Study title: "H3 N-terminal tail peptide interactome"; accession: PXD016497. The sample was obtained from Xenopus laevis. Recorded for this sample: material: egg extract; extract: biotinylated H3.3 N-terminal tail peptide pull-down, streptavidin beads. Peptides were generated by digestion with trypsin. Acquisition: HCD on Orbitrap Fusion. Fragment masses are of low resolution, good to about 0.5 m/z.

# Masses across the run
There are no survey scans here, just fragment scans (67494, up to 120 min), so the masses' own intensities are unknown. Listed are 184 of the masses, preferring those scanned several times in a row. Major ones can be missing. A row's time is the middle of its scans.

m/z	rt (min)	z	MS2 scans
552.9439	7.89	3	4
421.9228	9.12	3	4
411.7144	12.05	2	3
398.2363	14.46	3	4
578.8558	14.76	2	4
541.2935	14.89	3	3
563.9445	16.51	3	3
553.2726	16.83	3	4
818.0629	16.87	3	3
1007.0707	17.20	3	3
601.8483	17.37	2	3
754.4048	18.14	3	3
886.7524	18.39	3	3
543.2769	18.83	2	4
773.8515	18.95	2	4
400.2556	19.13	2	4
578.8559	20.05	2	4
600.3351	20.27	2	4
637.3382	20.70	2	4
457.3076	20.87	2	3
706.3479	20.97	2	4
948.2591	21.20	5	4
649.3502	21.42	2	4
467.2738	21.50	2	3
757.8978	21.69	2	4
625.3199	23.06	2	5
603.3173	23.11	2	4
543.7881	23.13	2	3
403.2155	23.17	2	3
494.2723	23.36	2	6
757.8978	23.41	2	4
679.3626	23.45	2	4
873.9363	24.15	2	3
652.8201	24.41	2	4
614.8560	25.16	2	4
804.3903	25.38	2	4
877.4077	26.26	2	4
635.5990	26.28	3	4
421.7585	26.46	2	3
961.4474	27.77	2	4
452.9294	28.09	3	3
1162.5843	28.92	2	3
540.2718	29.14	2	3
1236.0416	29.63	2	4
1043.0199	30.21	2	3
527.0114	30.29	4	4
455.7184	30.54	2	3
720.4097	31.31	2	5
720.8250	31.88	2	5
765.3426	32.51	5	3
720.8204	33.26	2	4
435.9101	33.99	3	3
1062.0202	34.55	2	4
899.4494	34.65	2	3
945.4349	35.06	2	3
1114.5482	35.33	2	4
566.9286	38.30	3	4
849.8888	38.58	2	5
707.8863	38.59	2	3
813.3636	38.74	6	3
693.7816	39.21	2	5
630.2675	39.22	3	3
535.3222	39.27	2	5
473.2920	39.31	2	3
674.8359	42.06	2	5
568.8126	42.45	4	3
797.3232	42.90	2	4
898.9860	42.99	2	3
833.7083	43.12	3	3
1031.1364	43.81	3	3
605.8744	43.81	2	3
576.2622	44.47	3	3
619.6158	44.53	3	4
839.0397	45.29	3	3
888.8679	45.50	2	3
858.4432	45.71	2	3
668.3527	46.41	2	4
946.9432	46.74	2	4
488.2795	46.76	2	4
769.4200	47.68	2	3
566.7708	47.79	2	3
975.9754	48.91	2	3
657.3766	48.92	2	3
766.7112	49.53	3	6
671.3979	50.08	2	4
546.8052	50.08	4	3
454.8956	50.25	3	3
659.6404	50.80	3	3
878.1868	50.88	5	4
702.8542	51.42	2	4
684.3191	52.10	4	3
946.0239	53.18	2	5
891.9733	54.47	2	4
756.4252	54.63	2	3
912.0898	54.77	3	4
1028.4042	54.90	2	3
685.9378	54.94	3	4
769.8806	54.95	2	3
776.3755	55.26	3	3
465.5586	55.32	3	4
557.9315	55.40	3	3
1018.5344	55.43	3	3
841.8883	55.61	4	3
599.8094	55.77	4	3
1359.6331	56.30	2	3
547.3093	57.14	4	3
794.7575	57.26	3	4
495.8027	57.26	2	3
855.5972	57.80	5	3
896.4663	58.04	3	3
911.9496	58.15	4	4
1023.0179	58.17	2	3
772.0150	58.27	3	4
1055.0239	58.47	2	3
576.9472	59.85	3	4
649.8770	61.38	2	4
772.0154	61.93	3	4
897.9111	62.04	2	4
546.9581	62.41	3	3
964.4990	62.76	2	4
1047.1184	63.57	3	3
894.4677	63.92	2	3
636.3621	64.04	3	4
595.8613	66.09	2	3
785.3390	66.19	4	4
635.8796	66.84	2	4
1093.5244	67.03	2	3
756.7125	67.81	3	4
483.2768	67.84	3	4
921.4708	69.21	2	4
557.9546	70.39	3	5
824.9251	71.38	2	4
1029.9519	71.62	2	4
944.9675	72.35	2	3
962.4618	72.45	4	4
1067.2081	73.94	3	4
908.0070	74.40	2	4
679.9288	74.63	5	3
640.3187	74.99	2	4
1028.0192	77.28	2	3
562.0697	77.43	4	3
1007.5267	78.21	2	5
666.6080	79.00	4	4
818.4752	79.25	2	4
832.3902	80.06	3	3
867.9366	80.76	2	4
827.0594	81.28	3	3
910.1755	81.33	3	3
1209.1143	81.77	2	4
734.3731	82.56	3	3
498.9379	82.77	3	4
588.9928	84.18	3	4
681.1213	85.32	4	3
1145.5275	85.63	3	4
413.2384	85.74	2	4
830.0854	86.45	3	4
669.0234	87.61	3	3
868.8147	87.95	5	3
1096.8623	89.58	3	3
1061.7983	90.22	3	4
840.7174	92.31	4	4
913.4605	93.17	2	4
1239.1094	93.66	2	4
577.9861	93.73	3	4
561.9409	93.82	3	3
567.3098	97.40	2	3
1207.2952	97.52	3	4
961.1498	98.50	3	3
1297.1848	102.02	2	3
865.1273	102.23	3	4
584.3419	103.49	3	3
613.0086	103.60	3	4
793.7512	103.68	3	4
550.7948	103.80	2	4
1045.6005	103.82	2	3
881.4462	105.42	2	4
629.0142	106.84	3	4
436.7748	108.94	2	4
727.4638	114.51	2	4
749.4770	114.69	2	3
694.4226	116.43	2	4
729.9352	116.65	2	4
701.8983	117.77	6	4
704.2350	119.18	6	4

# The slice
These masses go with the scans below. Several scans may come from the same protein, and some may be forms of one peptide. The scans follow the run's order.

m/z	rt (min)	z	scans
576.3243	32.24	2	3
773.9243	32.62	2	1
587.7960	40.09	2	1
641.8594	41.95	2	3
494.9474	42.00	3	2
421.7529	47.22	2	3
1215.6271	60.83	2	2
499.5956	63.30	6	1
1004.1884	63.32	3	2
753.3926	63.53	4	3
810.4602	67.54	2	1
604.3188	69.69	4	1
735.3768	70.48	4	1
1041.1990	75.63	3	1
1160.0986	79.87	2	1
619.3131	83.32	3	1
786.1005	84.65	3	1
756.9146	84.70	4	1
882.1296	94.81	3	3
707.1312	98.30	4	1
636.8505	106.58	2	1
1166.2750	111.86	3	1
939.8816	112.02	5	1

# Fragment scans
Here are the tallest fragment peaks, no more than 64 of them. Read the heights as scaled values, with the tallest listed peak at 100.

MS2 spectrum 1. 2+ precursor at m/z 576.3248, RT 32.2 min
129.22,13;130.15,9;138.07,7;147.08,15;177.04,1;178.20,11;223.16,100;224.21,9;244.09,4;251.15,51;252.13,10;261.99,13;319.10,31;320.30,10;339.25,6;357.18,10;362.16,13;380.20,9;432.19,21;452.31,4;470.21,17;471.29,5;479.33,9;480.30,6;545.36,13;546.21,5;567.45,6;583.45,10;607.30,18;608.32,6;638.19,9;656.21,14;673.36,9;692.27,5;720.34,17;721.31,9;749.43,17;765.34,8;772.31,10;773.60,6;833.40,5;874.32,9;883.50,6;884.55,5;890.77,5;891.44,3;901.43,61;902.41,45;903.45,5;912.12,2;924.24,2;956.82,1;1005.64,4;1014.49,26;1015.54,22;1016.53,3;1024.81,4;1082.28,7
Annotated peaks: y1 147.08 | a2 223.16 | y2-H2O 244.09 | b2 251.15 | y2 261.99 | y3 319.10 | b3-H2O 362.16 | b3 380.20 | y4 432.19 | b4 479.33 | y5 545.36 | y5 isotope 546.21 | prec-H2O++ 567.45 | b5 607.30 | b5 isotope 608.32 | y6-NH3 656.21 | y6 673.36 | a6 692.27 | b6 720.34 | b6 isotope 721.31 | y7 772.31 | b7 833.40 | y8-H2O 883.50 | y8 901.43 | y8 isotope 902.41 | b9 1005.64 | y9 1014.49
Best match: HIEVQILGDK
Assignment confidence: 99%
From: Pyruvate carboxylase (LOC108715122, A0A1L8GCZ4)

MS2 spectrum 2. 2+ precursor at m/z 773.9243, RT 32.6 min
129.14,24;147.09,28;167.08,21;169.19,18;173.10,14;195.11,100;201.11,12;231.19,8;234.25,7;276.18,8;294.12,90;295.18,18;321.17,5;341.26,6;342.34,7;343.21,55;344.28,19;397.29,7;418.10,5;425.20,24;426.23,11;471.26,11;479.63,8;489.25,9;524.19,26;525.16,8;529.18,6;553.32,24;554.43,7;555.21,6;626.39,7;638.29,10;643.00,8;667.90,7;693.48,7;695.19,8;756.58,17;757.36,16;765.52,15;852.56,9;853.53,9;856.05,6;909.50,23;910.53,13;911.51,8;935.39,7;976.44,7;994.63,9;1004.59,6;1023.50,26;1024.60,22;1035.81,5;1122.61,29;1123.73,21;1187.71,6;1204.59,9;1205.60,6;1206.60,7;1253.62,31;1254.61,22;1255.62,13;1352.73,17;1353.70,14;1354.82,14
Annotated peaks: y1-H2O 129.14 | y1 147.09 | a2 167.08 | b2 195.11 | b3-H2O 276.18 | b3 294.12 | y3 343.21 | a4 397.29 | b4 425.20 | b5 524.19 | b5 isotope 525.16 | y5 553.32 | y5 isotope 554.43 | b6 638.29 | y13-H2O++ 667.90 | b7 695.19 | y8 852.56 | y9 909.50 | y9 isotope 910.53 | b10-H2O 976.44 | y10 1023.50 | y10 isotope 1024.60 | y11 1122.61 | y11 isotope 1123.73 | b12 1204.59 | b12 isotope 1205.60 | y12 1253.62 | y12 isotope 1254.61 | y13 1352.73 | y13 isotope 1353.70
Best match: GHVMVNGPTTPIPVK
Assignment confidence: 99%
From: Pyruvate carboxylase (LOC108715122, A0A1L8GCZ4)

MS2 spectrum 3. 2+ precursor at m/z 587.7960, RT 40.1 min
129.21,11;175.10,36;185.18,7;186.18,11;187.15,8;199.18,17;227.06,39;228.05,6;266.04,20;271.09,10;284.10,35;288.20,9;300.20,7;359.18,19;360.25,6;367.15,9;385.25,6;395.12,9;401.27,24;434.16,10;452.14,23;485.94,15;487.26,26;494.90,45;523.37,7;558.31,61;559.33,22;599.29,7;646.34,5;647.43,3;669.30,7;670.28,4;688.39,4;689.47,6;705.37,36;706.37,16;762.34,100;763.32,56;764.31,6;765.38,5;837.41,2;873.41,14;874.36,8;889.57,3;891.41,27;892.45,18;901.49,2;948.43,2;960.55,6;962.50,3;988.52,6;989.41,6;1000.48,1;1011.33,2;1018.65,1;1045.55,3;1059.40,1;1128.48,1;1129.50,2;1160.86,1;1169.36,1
Annotated peaks: y1 175.10 | b3-H2O 266.04 | b3 284.10 | y2 288.20 | y3 359.18 | y3 isotope 360.25 | a4 385.25 | b4-H2O 395.12 | b5-H2O 452.14 | y9-H2O++ 485.94 | y4 487.26 | y9++ 494.90 | y10++ 523.37 | y5 558.31 | y5 isotope 559.33 | b6-H2O 599.29 | y6 705.37 | y6 isotope 706.37 | y7 762.34 | y7 isotope 763.32 | y8-H2O 873.41 | y8 891.41 | y8 isotope 892.45 | y9 988.52 | b10 1000.48 | y10 1045.55
Best match: EGPEGFAQAIR
Assignment confidence: 99%
From: Pyruvate carboxylase (LOC108715122, A0A1L8GCZ4)

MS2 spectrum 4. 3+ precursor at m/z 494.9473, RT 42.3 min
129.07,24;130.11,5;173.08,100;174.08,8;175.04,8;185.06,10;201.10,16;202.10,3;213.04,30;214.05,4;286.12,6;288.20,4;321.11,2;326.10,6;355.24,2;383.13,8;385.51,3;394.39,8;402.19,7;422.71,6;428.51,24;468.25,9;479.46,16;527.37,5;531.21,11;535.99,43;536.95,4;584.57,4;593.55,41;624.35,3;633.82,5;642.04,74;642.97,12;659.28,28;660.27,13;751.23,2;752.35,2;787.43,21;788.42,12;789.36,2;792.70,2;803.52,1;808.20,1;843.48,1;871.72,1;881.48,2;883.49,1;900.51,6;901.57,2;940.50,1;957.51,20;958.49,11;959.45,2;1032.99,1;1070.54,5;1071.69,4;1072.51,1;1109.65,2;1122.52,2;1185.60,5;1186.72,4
Annotated peaks: a2 173.08 | b2 201.10 | y2 288.20 | y6++ 394.39 | y3 402.19 | y11+++ 428.51 | b9-NH3++ or b9-H2O++ 468.25 | y8++ 479.46 | y4 531.21 | y9++ 535.99 | y10++ 593.55 | y11++ 642.04 | y5 659.28 | y5 isotope 660.27 | y6 787.43 | y6 isotope 788.42 | y7 900.51 | y7 isotope 901.57 | y8 957.51 | y8 isotope 958.49 | y9 1070.54 | y10 1185.60 | y10 isotope 1186.72
Best match: SLPDLGLKQENIR
Assignment confidence: 99%
From: Pyruvate carboxylase (LOC108715122, A0A1L8GCZ4)

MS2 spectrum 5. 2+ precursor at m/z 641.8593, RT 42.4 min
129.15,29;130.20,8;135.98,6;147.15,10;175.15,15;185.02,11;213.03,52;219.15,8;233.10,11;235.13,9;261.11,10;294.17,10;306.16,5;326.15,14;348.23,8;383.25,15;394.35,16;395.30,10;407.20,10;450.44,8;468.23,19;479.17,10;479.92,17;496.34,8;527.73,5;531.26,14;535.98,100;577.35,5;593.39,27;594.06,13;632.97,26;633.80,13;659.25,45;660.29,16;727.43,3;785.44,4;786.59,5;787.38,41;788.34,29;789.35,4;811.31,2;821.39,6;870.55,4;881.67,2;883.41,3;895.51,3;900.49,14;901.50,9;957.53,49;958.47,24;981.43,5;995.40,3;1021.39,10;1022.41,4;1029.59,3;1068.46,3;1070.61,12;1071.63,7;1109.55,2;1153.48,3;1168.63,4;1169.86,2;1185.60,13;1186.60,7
Relative to scan 4, this peptide measures about 200.12 Da lighter. The peaks in common include that scan's y6, y6++, y7, y8, y9, y9++, y10 and y10++.
Annotated peaks: y1 175.15 | a2 185.02 | b2 213.03 | b3 326.15 | b4 383.25 | y6++ 394.35 | a5 468.23 | b5 496.34 | y4 531.26 | y9++ 535.98 | y10++ 593.39 | prec-H2O++ 632.97 | y5 659.25 | y5 isotope 660.29 | y6 787.38 | y7-NH3 883.41 | y7 900.49 | y7 isotope 901.50 | y8 957.53 | y8 isotope 958.47 | b9 995.40 | y9 1070.61 | y9 isotope 1071.63 | y10-NH3 1168.63 | y10 1185.60 | y10 isotope 1186.60
Best match: PDLGLKQENIR
Assignment confidence: 99%
From: Pyruvate carboxylase (LOC108715122, A0A1L8GCZ4)

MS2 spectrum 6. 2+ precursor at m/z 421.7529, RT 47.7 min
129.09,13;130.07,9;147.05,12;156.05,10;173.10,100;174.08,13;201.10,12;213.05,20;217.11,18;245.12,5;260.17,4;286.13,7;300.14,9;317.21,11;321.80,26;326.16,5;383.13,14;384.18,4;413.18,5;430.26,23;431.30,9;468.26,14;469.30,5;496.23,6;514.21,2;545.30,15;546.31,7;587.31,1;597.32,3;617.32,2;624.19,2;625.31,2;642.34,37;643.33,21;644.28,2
Compared with scan 4, the neutral mass is about 640.33 Da lighter. Recurring here: that scan's b2. Moved by the same mass: scan 4's y6 to 147.05 (y1 here), y7 to 260.17 (y2 here), y8 to 317.21 (y3 here), y9 to 430.26 (y4 here), y10 to 545.30 (y5 here).
Annotated peaks: y1-H2O 129.09 | y1 147.05 | a2 173.10 | b2 201.10 | y2 260.17 | y3-NH3 300.14 | y3 317.21 | y6++ 321.80 | y4 430.26 | y4 isotope 431.30 | y5 545.30 | y5 isotope 546.31 | y6-NH3 625.31 | y6 642.34
Best match: SLPDLGLK
Assignment confidence: 99%
From: Pyruvate carboxylase (LOC108715122, A0A1L8GCZ4)

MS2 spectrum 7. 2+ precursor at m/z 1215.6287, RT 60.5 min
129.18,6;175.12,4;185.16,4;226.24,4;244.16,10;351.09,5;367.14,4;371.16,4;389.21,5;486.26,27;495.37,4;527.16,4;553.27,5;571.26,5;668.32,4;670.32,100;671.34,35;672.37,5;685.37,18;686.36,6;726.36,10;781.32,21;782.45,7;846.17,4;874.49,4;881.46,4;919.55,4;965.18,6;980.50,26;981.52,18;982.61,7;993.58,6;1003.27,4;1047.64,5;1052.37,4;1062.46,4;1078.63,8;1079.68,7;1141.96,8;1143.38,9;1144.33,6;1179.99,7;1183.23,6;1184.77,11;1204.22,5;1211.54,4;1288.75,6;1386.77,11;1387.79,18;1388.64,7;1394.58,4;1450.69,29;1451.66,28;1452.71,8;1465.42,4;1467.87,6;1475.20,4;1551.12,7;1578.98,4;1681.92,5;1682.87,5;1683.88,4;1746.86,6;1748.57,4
Annotated peaks: y1 175.12 | b4-NH3 367.14 | b6-NH3 553.27 | b7-NH3 668.32 | y6 670.32 | y6 isotope 671.34 | b7 685.37 | b7 isotope 686.36 | b9 881.46 | b10 980.50 | b10 isotope 981.52 | y10 1143.38 | y10 isotope 1144.33 | y22++ 1179.99 | y13 1450.69 | y13 isotope 1451.66
Best match: AKPSSVDPVVPPIPM[Oxidation]NDPPPGFR
Assignment confidence: 90%
From: Pyruvate carboxylase (LOC108715122, A0A1L8GCZ4)

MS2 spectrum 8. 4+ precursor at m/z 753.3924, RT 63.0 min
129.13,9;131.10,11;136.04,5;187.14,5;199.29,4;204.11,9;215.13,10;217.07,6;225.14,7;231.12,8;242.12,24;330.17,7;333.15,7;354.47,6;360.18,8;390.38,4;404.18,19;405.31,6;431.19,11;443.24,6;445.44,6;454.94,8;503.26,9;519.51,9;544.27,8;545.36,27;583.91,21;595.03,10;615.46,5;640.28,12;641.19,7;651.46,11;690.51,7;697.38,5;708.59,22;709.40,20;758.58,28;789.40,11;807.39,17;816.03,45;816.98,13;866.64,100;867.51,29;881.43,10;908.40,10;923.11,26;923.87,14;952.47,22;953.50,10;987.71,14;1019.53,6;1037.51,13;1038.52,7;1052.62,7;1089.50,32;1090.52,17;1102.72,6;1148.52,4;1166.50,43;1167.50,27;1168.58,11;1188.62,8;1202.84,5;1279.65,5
Annotated peaks: y1-H2O 129.13 | y2-NH3 187.14 | y2 204.11 | b2-NH3 225.14 | b2 242.12 | y3 333.15 | y4 404.18 | y4 isotope 405.31 | b8++ 454.94 | y5 503.26 | b9++ 519.51 | y15+++ 544.27 | y10++ 545.36 | b10++ 583.91 | y11++ 595.03 | y6 640.28 | y6 isotope 641.19 | y12++ 651.46 | y14++ 758.58 | b7 807.39 | y15++ 816.03 | y16++ 866.64 | y8 881.43 | b8 908.40 | y17++ 923.11 | y9 952.47 | y9 isotope 953.50 | y18++ 987.71 | b9-H2O 1019.53 | b9 1037.51 | b9 isotope 1038.52 | y10 1089.50 | y10 isotope 1090.52 | y20++ 1102.72 | b10-H2O 1148.52 | b10 1166.50 | b10 isotope 1167.50 | y11 1188.62 | y22++ 1202.84 | b11 1279.65
Best match: LQVEHTVTEEITDVDLVHAQIHVAEGK
Assignment confidence: 99%
From: Pyruvate carboxylase (LOC108715122, A0A1L8GCZ4)

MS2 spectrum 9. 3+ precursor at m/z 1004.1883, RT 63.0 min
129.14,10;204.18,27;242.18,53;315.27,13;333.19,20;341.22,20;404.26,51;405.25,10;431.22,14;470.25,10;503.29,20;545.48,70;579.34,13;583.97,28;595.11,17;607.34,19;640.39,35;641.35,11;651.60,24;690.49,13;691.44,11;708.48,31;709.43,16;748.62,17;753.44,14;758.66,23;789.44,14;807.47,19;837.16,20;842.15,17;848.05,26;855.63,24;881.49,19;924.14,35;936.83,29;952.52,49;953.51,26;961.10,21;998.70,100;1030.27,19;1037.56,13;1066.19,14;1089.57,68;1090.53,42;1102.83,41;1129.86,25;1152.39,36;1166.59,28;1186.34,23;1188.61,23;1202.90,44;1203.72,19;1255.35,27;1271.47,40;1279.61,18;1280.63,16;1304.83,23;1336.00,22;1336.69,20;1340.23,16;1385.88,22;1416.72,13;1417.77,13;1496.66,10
The same neutral mass as scan 8, at another charge and at about the same time. Shared peaks include that scan's y10, y10++, y11, y11++, y12++, y14++, y20++ and y22++.
Annotated peaks: y1-H2O 129.14 | y2 204.18 | b2 242.18 | y3-H2O 315.27 | y3 333.19 | b3 341.22 | y4 404.26 | y4 isotope 405.25 | b4 470.25 | y5 503.29 | y10++ 545.48 | a5 579.34 | b10++ 583.97 | y11++ 595.11 | b5 607.34 | y6 640.39 | y6 isotope 641.35 | y12++ 651.60 | b6 708.48 | b6 isotope 709.43 | b13++ 748.62 | y7 753.44 | y14++ 758.66 | b7 807.47 | y23+++ 848.05 | b15++ 855.63 | y8 881.49 | y25+++ 924.14 | b25+++ 936.83 | y9 952.52 | y9 isotope 953.51 | b18++ 1030.27 | b9 1037.56 | y10 1089.57 | y10 isotope 1090.53 | y20++ 1102.83 | b20++ 1129.86 | y21++ 1152.39 | b10 1166.59 | b21++ 1186.34 | y11 1188.61 | y22++ 1202.90 | y23++ 1271.47 | b11 1279.61 | b11 isotope 1280.63 | y24++ 1336.00 | y13 1416.72 | y13 isotope 1417.77
Best match: LQVEHTVTEEITDVDLVHAQIHVAEGK
Assignment confidence: 99%
From: Pyruvate carboxylase (LOC108715122, A0A1L8GCZ4)

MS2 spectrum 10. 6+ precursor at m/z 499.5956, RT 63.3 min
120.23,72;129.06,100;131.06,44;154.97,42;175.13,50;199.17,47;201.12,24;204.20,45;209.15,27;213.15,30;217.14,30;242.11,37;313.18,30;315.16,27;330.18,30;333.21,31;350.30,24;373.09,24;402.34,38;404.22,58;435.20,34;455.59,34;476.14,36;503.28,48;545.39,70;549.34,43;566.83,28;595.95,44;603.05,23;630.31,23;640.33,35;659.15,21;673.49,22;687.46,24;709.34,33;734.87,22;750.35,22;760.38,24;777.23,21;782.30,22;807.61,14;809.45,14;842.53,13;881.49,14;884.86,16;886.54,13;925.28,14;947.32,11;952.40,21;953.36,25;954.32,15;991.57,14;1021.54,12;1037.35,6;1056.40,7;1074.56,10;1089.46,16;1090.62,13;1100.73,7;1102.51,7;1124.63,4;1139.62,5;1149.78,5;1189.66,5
Annotated peaks: y1-H2O 129.06 | y2 204.20 | b2 242.11 | a3 313.18 | y3-H2O 315.16 | y3 333.21 | y4 404.22 | y5 503.28 | y10++ 545.39 | y6 640.33 | y13++ 709.34 | y8 881.49 | y24+++ 884.86 | b17++ or y9 952.40 | b9 1037.35 | b19++ 1056.40 | y10 1089.46 | y10 isotope 1090.62
Best match: LQVEHTVTEEIT[Dehydrated]DVDLVHAQIHVAEGK
Assignment confidence: 20%
Not ruled out: LQVEHTVTEEITD[Dehydrated]VDLVHAQIHVAEGK 15%; LQVEHTVT[Dehydrated]EEITDVDLVHAQIHVAEGK 10%; LQVEHTVTEE[Dehydrated]ITDVDLVHAQIHVAEGK 10%
From: Pyruvate carboxylase (LOC108715122, A0A1L8GCZ4), if the peptide is right

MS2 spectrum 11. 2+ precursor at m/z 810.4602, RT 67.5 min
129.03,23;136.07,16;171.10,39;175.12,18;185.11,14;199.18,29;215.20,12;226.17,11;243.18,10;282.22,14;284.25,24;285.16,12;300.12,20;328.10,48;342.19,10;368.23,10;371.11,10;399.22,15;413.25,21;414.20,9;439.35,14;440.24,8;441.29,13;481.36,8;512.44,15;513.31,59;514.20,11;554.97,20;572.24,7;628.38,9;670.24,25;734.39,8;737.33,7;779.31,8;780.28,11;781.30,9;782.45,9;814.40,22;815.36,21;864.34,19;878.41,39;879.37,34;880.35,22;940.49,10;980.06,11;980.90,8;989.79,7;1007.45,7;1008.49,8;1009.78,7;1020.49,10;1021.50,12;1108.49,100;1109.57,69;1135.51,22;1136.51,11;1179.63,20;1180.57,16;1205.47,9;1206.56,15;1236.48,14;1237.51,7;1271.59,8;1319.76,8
Annotated peaks: a2 171.10 | y1 175.12 | b2 199.18 | a3 300.12 | b3 328.10 | y3-NH3 399.22 | a4 413.25 | b4 441.29 | b5 512.44 | y4 513.31 | y4 isotope 514.20 | y10++ 554.97 | y5 628.38 | b8-NH3 734.39 | y8 940.49 | y10 1108.49 | y10 isotope 1109.57 | y11 1179.63 | y11 isotope 1180.57
Best match: VVEIAPAAQLDPQLR
Assignment confidence: 99%
From: Pyruvate carboxylase (LOC108715122, A0A1L8GCZ4)

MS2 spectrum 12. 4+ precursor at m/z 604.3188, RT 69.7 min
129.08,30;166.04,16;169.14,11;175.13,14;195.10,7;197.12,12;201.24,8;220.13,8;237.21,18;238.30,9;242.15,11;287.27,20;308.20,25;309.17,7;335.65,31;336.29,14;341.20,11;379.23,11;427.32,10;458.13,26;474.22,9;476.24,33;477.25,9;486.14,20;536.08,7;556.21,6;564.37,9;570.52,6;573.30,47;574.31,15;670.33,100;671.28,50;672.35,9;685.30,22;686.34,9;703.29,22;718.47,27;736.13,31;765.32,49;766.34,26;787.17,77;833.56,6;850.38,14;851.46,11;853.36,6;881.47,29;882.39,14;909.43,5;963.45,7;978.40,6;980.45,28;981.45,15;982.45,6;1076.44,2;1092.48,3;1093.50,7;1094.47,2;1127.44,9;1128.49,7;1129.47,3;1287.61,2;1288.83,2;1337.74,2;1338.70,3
Compared with scan 7, the neutral mass is about 16.00 Da lighter. Recurring here: scan 7's b7, b9, b10, y1 and y6. Shifted by that mass: that scan's y10 to 1127.44.
Annotated peaks: y1 175.13 | y5++ 287.27 | y6++ 335.65 | y3 379.23 | y4 476.24 | y4 isotope 477.25 | y5-NH3 556.21 | y10++ 564.37 | y5 573.30 | y5 isotope 574.31 | y6 670.33 | y6 isotope 671.28 | b7 685.30 | b7 isotope 686.34 | b8-NH3 765.32 | b8-NH3 isotope 766.34 | a9 853.36 | b9 881.47 | b10 980.45 | b10 isotope 981.45 | y10 1127.44 | y10 isotope 1128.49 | b13 1287.61 | y12 1337.74
Best match: AKPSSVDPVVPPIPMNDPPPGFR
Assignment confidence: 99%
From: Pyruvate carboxylase (LOC108715122, A0A1L8GCZ4)

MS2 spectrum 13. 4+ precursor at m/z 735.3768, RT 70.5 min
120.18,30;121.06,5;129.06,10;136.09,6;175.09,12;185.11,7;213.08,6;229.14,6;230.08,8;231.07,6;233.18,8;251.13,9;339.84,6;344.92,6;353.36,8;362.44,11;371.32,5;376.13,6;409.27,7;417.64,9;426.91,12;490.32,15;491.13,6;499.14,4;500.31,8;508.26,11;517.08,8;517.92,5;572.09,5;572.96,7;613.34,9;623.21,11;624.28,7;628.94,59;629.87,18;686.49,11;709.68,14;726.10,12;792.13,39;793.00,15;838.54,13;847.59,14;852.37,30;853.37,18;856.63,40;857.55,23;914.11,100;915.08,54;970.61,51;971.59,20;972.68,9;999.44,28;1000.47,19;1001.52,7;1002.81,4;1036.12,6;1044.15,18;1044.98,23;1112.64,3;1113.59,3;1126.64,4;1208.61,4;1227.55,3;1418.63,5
Annotated peaks: immonium F 120.18 | y1 175.09 | b2-H2O 233.18 | b2 251.13 | b4 409.27 | b8++ 426.91 | b5-H2O or y12+++ 490.32 | b9++ 500.31 | b5 508.26 | y5 613.34 | b6 623.21 | y10++ 628.94 | y11++ 686.49 | y12-H2O++ 726.10 | y13++ 792.13 | y14-H2O++ 847.59 | b8 852.37 | b8 isotope 853.37 | y14++ 856.63 | y15++ 914.11 | y16++ 970.61 | b9 999.44 | b9 isotope 1000.47 | y17++ 1044.15 | b10 1112.64 | y9-NH3 1126.64 | b11 1227.55
Best match: LHGTVDTQFIDENPDLFNLRPVQNR
Assignment confidence: 99%
From: Pyruvate carboxylase (LOC108715122, A0A1L8GCZ4)

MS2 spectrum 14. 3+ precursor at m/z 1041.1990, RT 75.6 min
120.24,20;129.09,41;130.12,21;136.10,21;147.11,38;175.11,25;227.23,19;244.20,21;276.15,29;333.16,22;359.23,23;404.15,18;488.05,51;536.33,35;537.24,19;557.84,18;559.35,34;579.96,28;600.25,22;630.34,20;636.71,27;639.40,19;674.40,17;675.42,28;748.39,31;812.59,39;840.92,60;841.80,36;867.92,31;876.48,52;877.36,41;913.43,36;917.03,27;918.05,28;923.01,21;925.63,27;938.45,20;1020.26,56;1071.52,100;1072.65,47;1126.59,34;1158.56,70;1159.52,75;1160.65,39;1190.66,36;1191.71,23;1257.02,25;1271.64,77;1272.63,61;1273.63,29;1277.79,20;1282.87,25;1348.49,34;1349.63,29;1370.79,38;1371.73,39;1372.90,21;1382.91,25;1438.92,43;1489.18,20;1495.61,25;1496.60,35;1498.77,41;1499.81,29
Annotated peaks: immonium F 120.24 | y1-H2O 129.09 | immonium Y 136.10 | y1 147.11 | y3 359.23 | y9++ 536.33 | y5 559.35 | y10++ 579.96 | b13++ 639.40 | y6 674.40 | b15++ 748.39 | b16++ 812.59 | b17++ 840.92 | b18++ 876.48 | b19-H2O++ 917.03 | y17++ 923.01 | y9 1071.52 | y9 isotope 1072.65 | y10 1158.56 | y22++ 1159.52 | b12 1190.66 | b12 isotope 1191.71 | y11 1271.64 | y11 isotope 1272.63 | b14 1348.49 | b14 isotope 1349.63 | y12 1370.79 | y12 isotope 1371.73 | b28++ 1438.92 | y28++ 1489.18 | b15 1495.61 | y14 1498.77 | y14 isotope 1499.81
Best match: SGEGM[Oxidation]GIRLDSASAFQGAVISPHYDSLLVK
Assignment confidence: 90%
From: Pyruvate carboxylase (LOC108715122, A0A1L8GCZ4)

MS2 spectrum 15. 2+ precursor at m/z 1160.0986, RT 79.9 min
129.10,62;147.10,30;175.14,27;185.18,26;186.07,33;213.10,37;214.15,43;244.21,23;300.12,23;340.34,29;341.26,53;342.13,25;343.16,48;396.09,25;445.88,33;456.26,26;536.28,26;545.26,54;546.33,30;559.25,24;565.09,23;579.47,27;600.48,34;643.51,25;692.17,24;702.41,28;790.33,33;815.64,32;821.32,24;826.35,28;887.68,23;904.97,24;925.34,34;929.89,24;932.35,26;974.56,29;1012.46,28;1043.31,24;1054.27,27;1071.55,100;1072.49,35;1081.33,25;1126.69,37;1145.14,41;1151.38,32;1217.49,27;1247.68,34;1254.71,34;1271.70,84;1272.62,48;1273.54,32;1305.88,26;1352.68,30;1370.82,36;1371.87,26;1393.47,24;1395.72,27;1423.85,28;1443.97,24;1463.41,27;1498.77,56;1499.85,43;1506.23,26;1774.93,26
Against scan 14, the neutral mass is about 802.39 Da lighter. Recurring here: that scan's y1, y5, y9, y11, y12 and y14.
Annotated peaks: y1-H2O 129.10 | y1 147.10 | y3-H2O 341.26 | b5-H2O 456.26 | b6 545.26 | y5 559.25 | b8 821.32 | b10-NH3 932.35 | y8 974.56 | y9 1071.55 | y9 isotope 1072.49 | prec-H2O++ 1151.38 | y11-NH3 1254.71 | y11 1271.70 | y11 isotope 1272.62 | y12 1370.82 | y12 isotope 1371.87 | y13-H2O 1423.85 | y14 1498.77 | y14 isotope 1499.85 | y16 1774.93
Best match: LDSASAFQ[Deamidated]GAVISPHYDSLLVK
Assignment confidence: 90%
From: Pyruvate carboxylase (LOC108715122, A0A1L8GCZ4)

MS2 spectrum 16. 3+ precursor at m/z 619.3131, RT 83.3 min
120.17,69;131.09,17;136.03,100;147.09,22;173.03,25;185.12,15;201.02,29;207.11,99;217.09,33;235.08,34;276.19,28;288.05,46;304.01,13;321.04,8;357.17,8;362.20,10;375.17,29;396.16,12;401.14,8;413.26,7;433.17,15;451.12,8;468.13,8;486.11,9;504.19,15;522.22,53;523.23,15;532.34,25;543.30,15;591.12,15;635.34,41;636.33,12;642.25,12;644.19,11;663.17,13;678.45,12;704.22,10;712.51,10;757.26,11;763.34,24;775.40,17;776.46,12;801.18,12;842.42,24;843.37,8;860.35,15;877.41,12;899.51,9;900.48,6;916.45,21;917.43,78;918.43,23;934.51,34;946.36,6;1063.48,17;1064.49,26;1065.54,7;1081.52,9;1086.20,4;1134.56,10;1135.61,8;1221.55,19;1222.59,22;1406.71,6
Annotated peaks: immonium F 120.17 | immonium Y 136.03 | y1 147.09 | a2 207.11 | b2-H2O or b4++ 217.09 | b2 235.08 | y2 276.19 | b3-H2O 304.01 | y3-H2O 357.17 | y3 375.17 | b4 433.17 | y9++ 468.13 | b5-H2O 486.11 | b5 504.19 | y4 522.22 | y4 isotope 523.23 | y10-H2O++ 532.34 | y5 635.34 | y5 isotope 636.33 | b7 704.22 | y14++ 712.51 | b8-H2O 757.26 | y7 763.34 | b8 775.40 | y8-NH3 860.35 | y8 877.41 | y9-H2O 916.45 | y9-NH3 917.43 | y9-NH3 isotope 918.43 | y9 934.51 | y10-NH3 1064.49 | y10-NH3 isotope 1065.54 | y10 1081.52 | y11-H2O 1134.56 | y11-H2O isotope 1135.61 | b13 1221.55 | y12-NH3 1222.59 | y14-NH3 1406.71
Best match: AYSE[Dehydrated]ALSAFGNGALFVEK
Assignment confidence: 45%
Not ruled out: AYS[Dehydrated]EALSAFGNGALFVEK 40%
From: Pyruvate carboxylase (LOC108715122, A0A1L8GCZ4)

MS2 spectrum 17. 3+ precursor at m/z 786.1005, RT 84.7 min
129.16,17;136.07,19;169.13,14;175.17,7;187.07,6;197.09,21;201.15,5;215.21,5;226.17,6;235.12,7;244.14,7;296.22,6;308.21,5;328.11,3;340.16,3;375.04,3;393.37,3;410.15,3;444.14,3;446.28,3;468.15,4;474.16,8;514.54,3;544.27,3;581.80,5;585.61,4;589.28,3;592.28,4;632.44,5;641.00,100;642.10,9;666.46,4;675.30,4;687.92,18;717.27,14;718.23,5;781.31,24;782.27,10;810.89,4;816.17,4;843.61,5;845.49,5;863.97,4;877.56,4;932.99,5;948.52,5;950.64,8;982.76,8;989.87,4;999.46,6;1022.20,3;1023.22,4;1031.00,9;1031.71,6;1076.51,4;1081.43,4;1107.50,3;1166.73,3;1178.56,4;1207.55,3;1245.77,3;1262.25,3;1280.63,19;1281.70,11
Annotated peaks: a2 169.13 | y1 175.17 | b2 197.09 | y3++ 201.15 | b3 296.22 | y4 514.54 | y10++ 592.28 | y11++ 641.00 | y18+++ 687.92 | y15++ 877.56 | y17++ 982.76 | y18++ 1031.00 | b10 1076.51 | y11 1280.63 | y11 isotope 1281.70
Best match: PVVPPIPM[Oxidation]NDPPPGFRDILLR
Assignment confidence: 99%
From: Pyruvate carboxylase (LOC108715122, A0A1L8GCZ4)

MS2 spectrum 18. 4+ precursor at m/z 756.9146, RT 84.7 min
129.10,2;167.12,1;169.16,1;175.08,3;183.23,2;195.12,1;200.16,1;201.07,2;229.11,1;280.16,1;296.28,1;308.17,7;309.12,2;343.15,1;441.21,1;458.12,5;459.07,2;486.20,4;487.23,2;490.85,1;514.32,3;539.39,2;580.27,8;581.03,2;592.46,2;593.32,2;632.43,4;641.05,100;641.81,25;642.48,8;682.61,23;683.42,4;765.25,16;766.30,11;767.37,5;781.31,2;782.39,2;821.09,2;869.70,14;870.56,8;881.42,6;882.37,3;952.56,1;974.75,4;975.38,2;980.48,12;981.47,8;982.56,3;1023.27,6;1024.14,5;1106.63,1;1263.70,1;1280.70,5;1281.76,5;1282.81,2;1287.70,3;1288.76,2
Compared with scan 12, this peptide measures about 610.38 Da heavier. Recurring here: scan 12's b9, b10, b13 and y1. Shifted by that mass, divided by the ion's charge: that scan's y5++ to 592.46 (y10++ here), y6 to 1280.70 (y11 here), y6++ to 641.05 (y11++ here), y10++ to 869.70 (y15++ here).
Annotated peaks: y1 175.08 | y4 514.32 | y15+++ 580.27 | y10++ 592.46 | y11++ 641.05 | y18+++ 682.61 | b8-NH3 765.25 | b8 782.39 | y15++ 869.70 | b9 881.42 | b9 isotope 882.37 | y17++ 974.75 | b10 980.48 | b10 isotope 981.47 | y18++ 1023.27 | y11 1280.70 | y11 isotope 1281.76 | b13 1287.70 | b13 isotope 1288.76
Best match: AKPSSVDPVVPPIPMNDPPPGFRDILLR
Assignment confidence: 90%
From: Pyruvate carboxylase (LOC108715122, A0A1L8GCZ4)

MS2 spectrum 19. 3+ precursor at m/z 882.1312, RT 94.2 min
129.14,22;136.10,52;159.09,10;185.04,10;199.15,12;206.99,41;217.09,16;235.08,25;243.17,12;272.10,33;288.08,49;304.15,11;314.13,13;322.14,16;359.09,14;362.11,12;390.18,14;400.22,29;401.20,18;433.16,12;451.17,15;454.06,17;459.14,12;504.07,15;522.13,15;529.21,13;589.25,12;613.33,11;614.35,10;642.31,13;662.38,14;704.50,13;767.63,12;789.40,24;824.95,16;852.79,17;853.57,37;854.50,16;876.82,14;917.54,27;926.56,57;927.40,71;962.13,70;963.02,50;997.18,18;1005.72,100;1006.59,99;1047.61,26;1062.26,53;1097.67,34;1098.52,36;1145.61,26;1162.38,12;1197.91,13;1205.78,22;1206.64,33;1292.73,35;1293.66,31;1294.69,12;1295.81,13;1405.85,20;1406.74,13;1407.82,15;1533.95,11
Annotated peaks: immonium Y 136.10 | a2 206.99 | b2-H2O 217.09 | b2 235.08 | y2 272.10 | b3-H2O 304.15 | b3 322.14 | y3 400.22 | b4-H2O 433.16 | b4 451.17 | y7++ 459.14 | b5-H2O 504.07 | b5 522.13 | y4 529.21 | y5 642.31 | y13++ 767.63 | y6 789.40 | y14++ 824.95 | y7 917.54 | y16++ 926.56 | y17++ 962.13 | y18++ 1005.72 | y19++ 1062.26 | y20++ 1097.67 | y9 1145.61 | y21++ 1162.38 | y22++ 1205.78 | y10 1292.73 | y10 isotope 1293.66 | y11 1405.85 | y11 isotope 1406.74 | y13 1533.95
Best match: AYSEALSAFGNGALFVEKFIEKPR
Assignment confidence: 99%
From: Pyruvate carboxylase (LOC108715122, A0A1L8GCZ4)

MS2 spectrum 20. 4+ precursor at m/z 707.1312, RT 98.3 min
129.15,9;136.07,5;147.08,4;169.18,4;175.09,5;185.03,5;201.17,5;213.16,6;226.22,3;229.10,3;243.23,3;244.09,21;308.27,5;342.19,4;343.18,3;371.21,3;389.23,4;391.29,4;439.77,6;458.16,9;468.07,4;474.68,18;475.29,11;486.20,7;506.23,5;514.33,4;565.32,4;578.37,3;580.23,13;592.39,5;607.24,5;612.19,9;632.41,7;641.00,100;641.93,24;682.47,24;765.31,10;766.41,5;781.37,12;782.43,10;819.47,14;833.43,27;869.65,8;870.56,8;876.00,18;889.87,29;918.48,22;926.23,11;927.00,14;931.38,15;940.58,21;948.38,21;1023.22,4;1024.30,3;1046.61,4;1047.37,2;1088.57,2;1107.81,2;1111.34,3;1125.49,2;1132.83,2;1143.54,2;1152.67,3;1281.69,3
Compared with scan 18, the neutral mass is about 199.13 Da lighter. The peaks in common include that scan's y1, y4, y10++, y11++, y15++, y15+++ and y18++. Moved by the same mass: scan 18's b10 to 781.37 (b8 here), b13 to 1088.57 (b11 here).
Annotated peaks: y1 175.09 | b2 185.03 | y3++ 201.17 | a3 244.09 | b4 371.21 | b5 486.20 | y4 514.33 | b6-H2O 565.32 | y15+++ 580.23 | y10++ 592.39 | y11++ 641.00 | b7 or y18+++ 682.47 | b8 781.37 | y22+++ 819.47 | y15++ 869.65 | y16++ 926.23 | y18++ 1023.22 | b11 1088.57
Best match: PSSVDPVVPPIPMNDPPPGFRDILLR
Assignment confidence: 90%
From: Pyruvate carboxylase (LOC108715122, A0A1L8GCZ4)

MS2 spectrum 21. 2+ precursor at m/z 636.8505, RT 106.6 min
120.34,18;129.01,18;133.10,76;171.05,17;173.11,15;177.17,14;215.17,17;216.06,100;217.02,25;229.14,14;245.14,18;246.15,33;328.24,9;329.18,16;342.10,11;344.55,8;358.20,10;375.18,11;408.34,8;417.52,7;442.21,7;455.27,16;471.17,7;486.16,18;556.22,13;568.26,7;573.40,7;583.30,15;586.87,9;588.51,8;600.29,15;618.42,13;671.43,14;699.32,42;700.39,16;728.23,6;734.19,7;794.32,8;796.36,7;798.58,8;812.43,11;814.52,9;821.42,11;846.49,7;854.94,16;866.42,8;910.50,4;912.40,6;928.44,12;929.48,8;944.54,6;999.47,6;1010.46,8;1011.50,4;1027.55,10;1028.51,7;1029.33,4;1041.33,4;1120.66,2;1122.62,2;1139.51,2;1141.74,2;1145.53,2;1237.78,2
Annotated peaks: y1 133.10 | b2 216.06 | y2-NH3 229.14 | y2 246.15 | y3-NH3 328.24 | b3 329.18 | b4-H2O 408.34 | y4-NH3 442.21 | b5-NH3 556.22 | b5 573.40 | y6 700.39 | b7-H2O 796.36 | b7 814.52 | b8-H2O 910.50 | b8 928.44 | b8 isotope 929.48 | y8 944.54 | a9 999.47 | b9-NH3 1010.46 | b9-NH3 isotope 1011.50 | b9 1027.55 | b9 isotope 1028.51 | b10-H2O 1122.62
Best match: TNIPFLQNVLN
Assignment confidence: 99%
From: Pyruvate carboxylase (LOC108715122, A0A1L8GCZ4)

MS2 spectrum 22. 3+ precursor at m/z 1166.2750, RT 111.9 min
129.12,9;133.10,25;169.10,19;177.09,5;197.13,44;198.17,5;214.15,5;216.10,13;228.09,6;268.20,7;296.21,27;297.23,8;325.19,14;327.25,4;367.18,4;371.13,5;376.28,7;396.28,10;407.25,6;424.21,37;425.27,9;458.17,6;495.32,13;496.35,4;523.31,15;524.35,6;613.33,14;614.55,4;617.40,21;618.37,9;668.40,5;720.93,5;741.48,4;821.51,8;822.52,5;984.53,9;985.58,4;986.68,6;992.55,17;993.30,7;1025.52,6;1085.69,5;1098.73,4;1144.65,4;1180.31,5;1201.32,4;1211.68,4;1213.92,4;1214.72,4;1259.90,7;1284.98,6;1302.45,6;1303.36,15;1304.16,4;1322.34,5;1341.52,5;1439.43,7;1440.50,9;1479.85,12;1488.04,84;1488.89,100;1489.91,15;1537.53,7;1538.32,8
Annotated peaks: b2 or y1-H2O 129.12 | b3 228.09 | b4 325.19 | a5 396.28 | y3 407.25 | b5 424.21 | b5 isotope 425.27 | a6 495.32 | b6 523.31 | b6 isotope 524.35 | y5 617.40 | y5 isotope 618.37 | y7 821.51 | y7 isotope 822.52 | y8 984.53 | y8 isotope 985.58 | y27+++ 992.55 | y10 1211.68 | y26++ 1439.43 | b28++ 1440.50 | y27++ 1488.04 | b29++ 1488.89
Best match: AGVPVVPGTDSPISCLTEAKEFSNIYGFPIIFK
Assignment confidence: 90%
From: Pyruvate carboxylase (LOC108715122, A0A1L8GCZ4)

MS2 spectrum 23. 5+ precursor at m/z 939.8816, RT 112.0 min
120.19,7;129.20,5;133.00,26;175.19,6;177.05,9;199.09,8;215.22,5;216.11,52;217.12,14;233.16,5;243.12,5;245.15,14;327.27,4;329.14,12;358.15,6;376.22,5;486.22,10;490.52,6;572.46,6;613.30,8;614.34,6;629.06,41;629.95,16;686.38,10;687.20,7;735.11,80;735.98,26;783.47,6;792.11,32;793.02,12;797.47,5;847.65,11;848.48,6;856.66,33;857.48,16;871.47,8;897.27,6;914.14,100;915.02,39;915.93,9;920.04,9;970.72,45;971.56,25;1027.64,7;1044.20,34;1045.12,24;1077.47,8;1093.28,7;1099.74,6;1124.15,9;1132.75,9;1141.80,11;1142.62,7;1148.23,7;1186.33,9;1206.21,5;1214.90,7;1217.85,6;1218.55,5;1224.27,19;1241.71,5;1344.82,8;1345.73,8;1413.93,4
Against scan 13, this peptide measures about 1756.89 Da heavier. The peaks in common include scan 13's y1, y5, y10++, y13++, y14++, y15++, y16++ and y17++.
Annotated peaks: immonium F 120.19 | y1 175.19 | b2-NH3 199.09 | b2 216.11 | b3 329.14 | y9++ 572.46 | y5 613.30 | y10++ 629.06 | b6 686.38 | y12++ 735.11 | y13++ 792.11 | b7-NH3 797.47 | y14++ 856.66 | y15++ 914.14 | y16++ 970.72 | b9 1027.64 | y17++ 1044.20 | b20-H2O++ 1124.15 | y29+++ 1148.23 | y30+++ 1186.33 | y23++ 1344.82
Best match: TNIPFLQNVLNNNQFLHGTVDTQFIDENPDLFNLRPVQNR
Assignment confidence: 90%
From: Pyruvate carboxylase (LOC108715122, A0A1L8GCZ4)

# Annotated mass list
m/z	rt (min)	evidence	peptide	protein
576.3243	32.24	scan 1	HIEVQILGDK	Pyruvate carboxylase (A0A1L8GCZ4)
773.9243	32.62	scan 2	GHVMVNGPTTPIPVK	Pyruvate carboxylase (A0A1L8GCZ4)
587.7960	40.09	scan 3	EGPEGFAQAIR	Pyruvate carboxylase (A0A1L8GCZ4)
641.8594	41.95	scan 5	PDLGLKQENIR	Pyruvate carboxylase (A0A1L8GCZ4)
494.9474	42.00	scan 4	SLPDLGLKQENIR	Pyruvate carboxylase (A0A1L8GCZ4)
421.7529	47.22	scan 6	SLPDLGLK	Pyruvate carboxylase (A0A1L8GCZ4)
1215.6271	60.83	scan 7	AKPSSVDPVVPPIPM[Oxidation]NDPPPGFR	Pyruvate carboxylase (A0A1L8GCZ4)
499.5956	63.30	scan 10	LQVEHTVTEEIT[Dehydrated]DVDLVHAQIHVAEGK (only a guess)	Pyruvate carboxylase (A0A1L8GCZ4), if the peptide is right
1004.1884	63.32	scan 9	LQVEHTVTEEITDVDLVHAQIHVAEGK	Pyruvate carboxylase (A0A1L8GCZ4)
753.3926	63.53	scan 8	LQVEHTVTEEITDVDLVHAQIHVAEGK	Pyruvate carboxylase (A0A1L8GCZ4)
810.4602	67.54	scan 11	VVEIAPAAQLDPQLR	Pyruvate carboxylase (A0A1L8GCZ4)
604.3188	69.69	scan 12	AKPSSVDPVVPPIPMNDPPPGFR	Pyruvate carboxylase (A0A1L8GCZ4)
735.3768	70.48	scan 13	LHGTVDTQFIDENPDLFNLRPVQNR	Pyruvate carboxylase (A0A1L8GCZ4)
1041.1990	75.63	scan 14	SGEGM[Oxidation]GIRLDSASAFQGAVISPHYDSLLVK	Pyruvate carboxylase (A0A1L8GCZ4)
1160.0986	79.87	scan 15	LDSASAFQ[Deamidated]GAVISPHYDSLLVK	Pyruvate carboxylase (A0A1L8GCZ4)
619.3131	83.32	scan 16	AYSE[Dehydrated]ALSAFGNGALFVEK (site uncertain)	Pyruvate carboxylase (A0A1L8GCZ4)
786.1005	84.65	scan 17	PVVPPIPM[Oxidation]NDPPPGFRDILLR	Pyruvate carboxylase (A0A1L8GCZ4)
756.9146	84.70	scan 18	AKPSSVDPVVPPIPMNDPPPGFRDILLR	Pyruvate carboxylase (A0A1L8GCZ4)
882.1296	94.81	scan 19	AYSEALSAFGNGALFVEKFIEKPR	Pyruvate carboxylase (A0A1L8GCZ4)
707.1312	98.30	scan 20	PSSVDPVVPPIPMNDPPPGFRDILLR	Pyruvate carboxylase (A0A1L8GCZ4)
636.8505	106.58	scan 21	TNIPFLQNVLN	Pyruvate carboxylase (A0A1L8GCZ4)
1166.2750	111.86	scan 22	AGVPVVPGTDSPISCLTEAKEFSNIYGFPIIFK	Pyruvate carboxylase (A0A1L8GCZ4)
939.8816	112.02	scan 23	TNIPFLQNVLNNNQFLHGTVDTQFIDENPDLFNLRPVQNR	Pyruvate carboxylase (A0A1L8GCZ4)

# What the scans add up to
- Scans 1, 2, 3, 4, 5, 6, 7, 8, 9, 11, 12, 13, 14, 15, 16, 17, 18, 19, 20, 21, 22 and 23: 20 peptides of Pyruvate carboxylase (LOC108715122, A0A1L8GCZ4). These scans cover residues 162-194, 220-253, 274-288, 329-368, 399-428, 457-496 and 505-558 of its 1177 residues. Scan 10 may belong here too.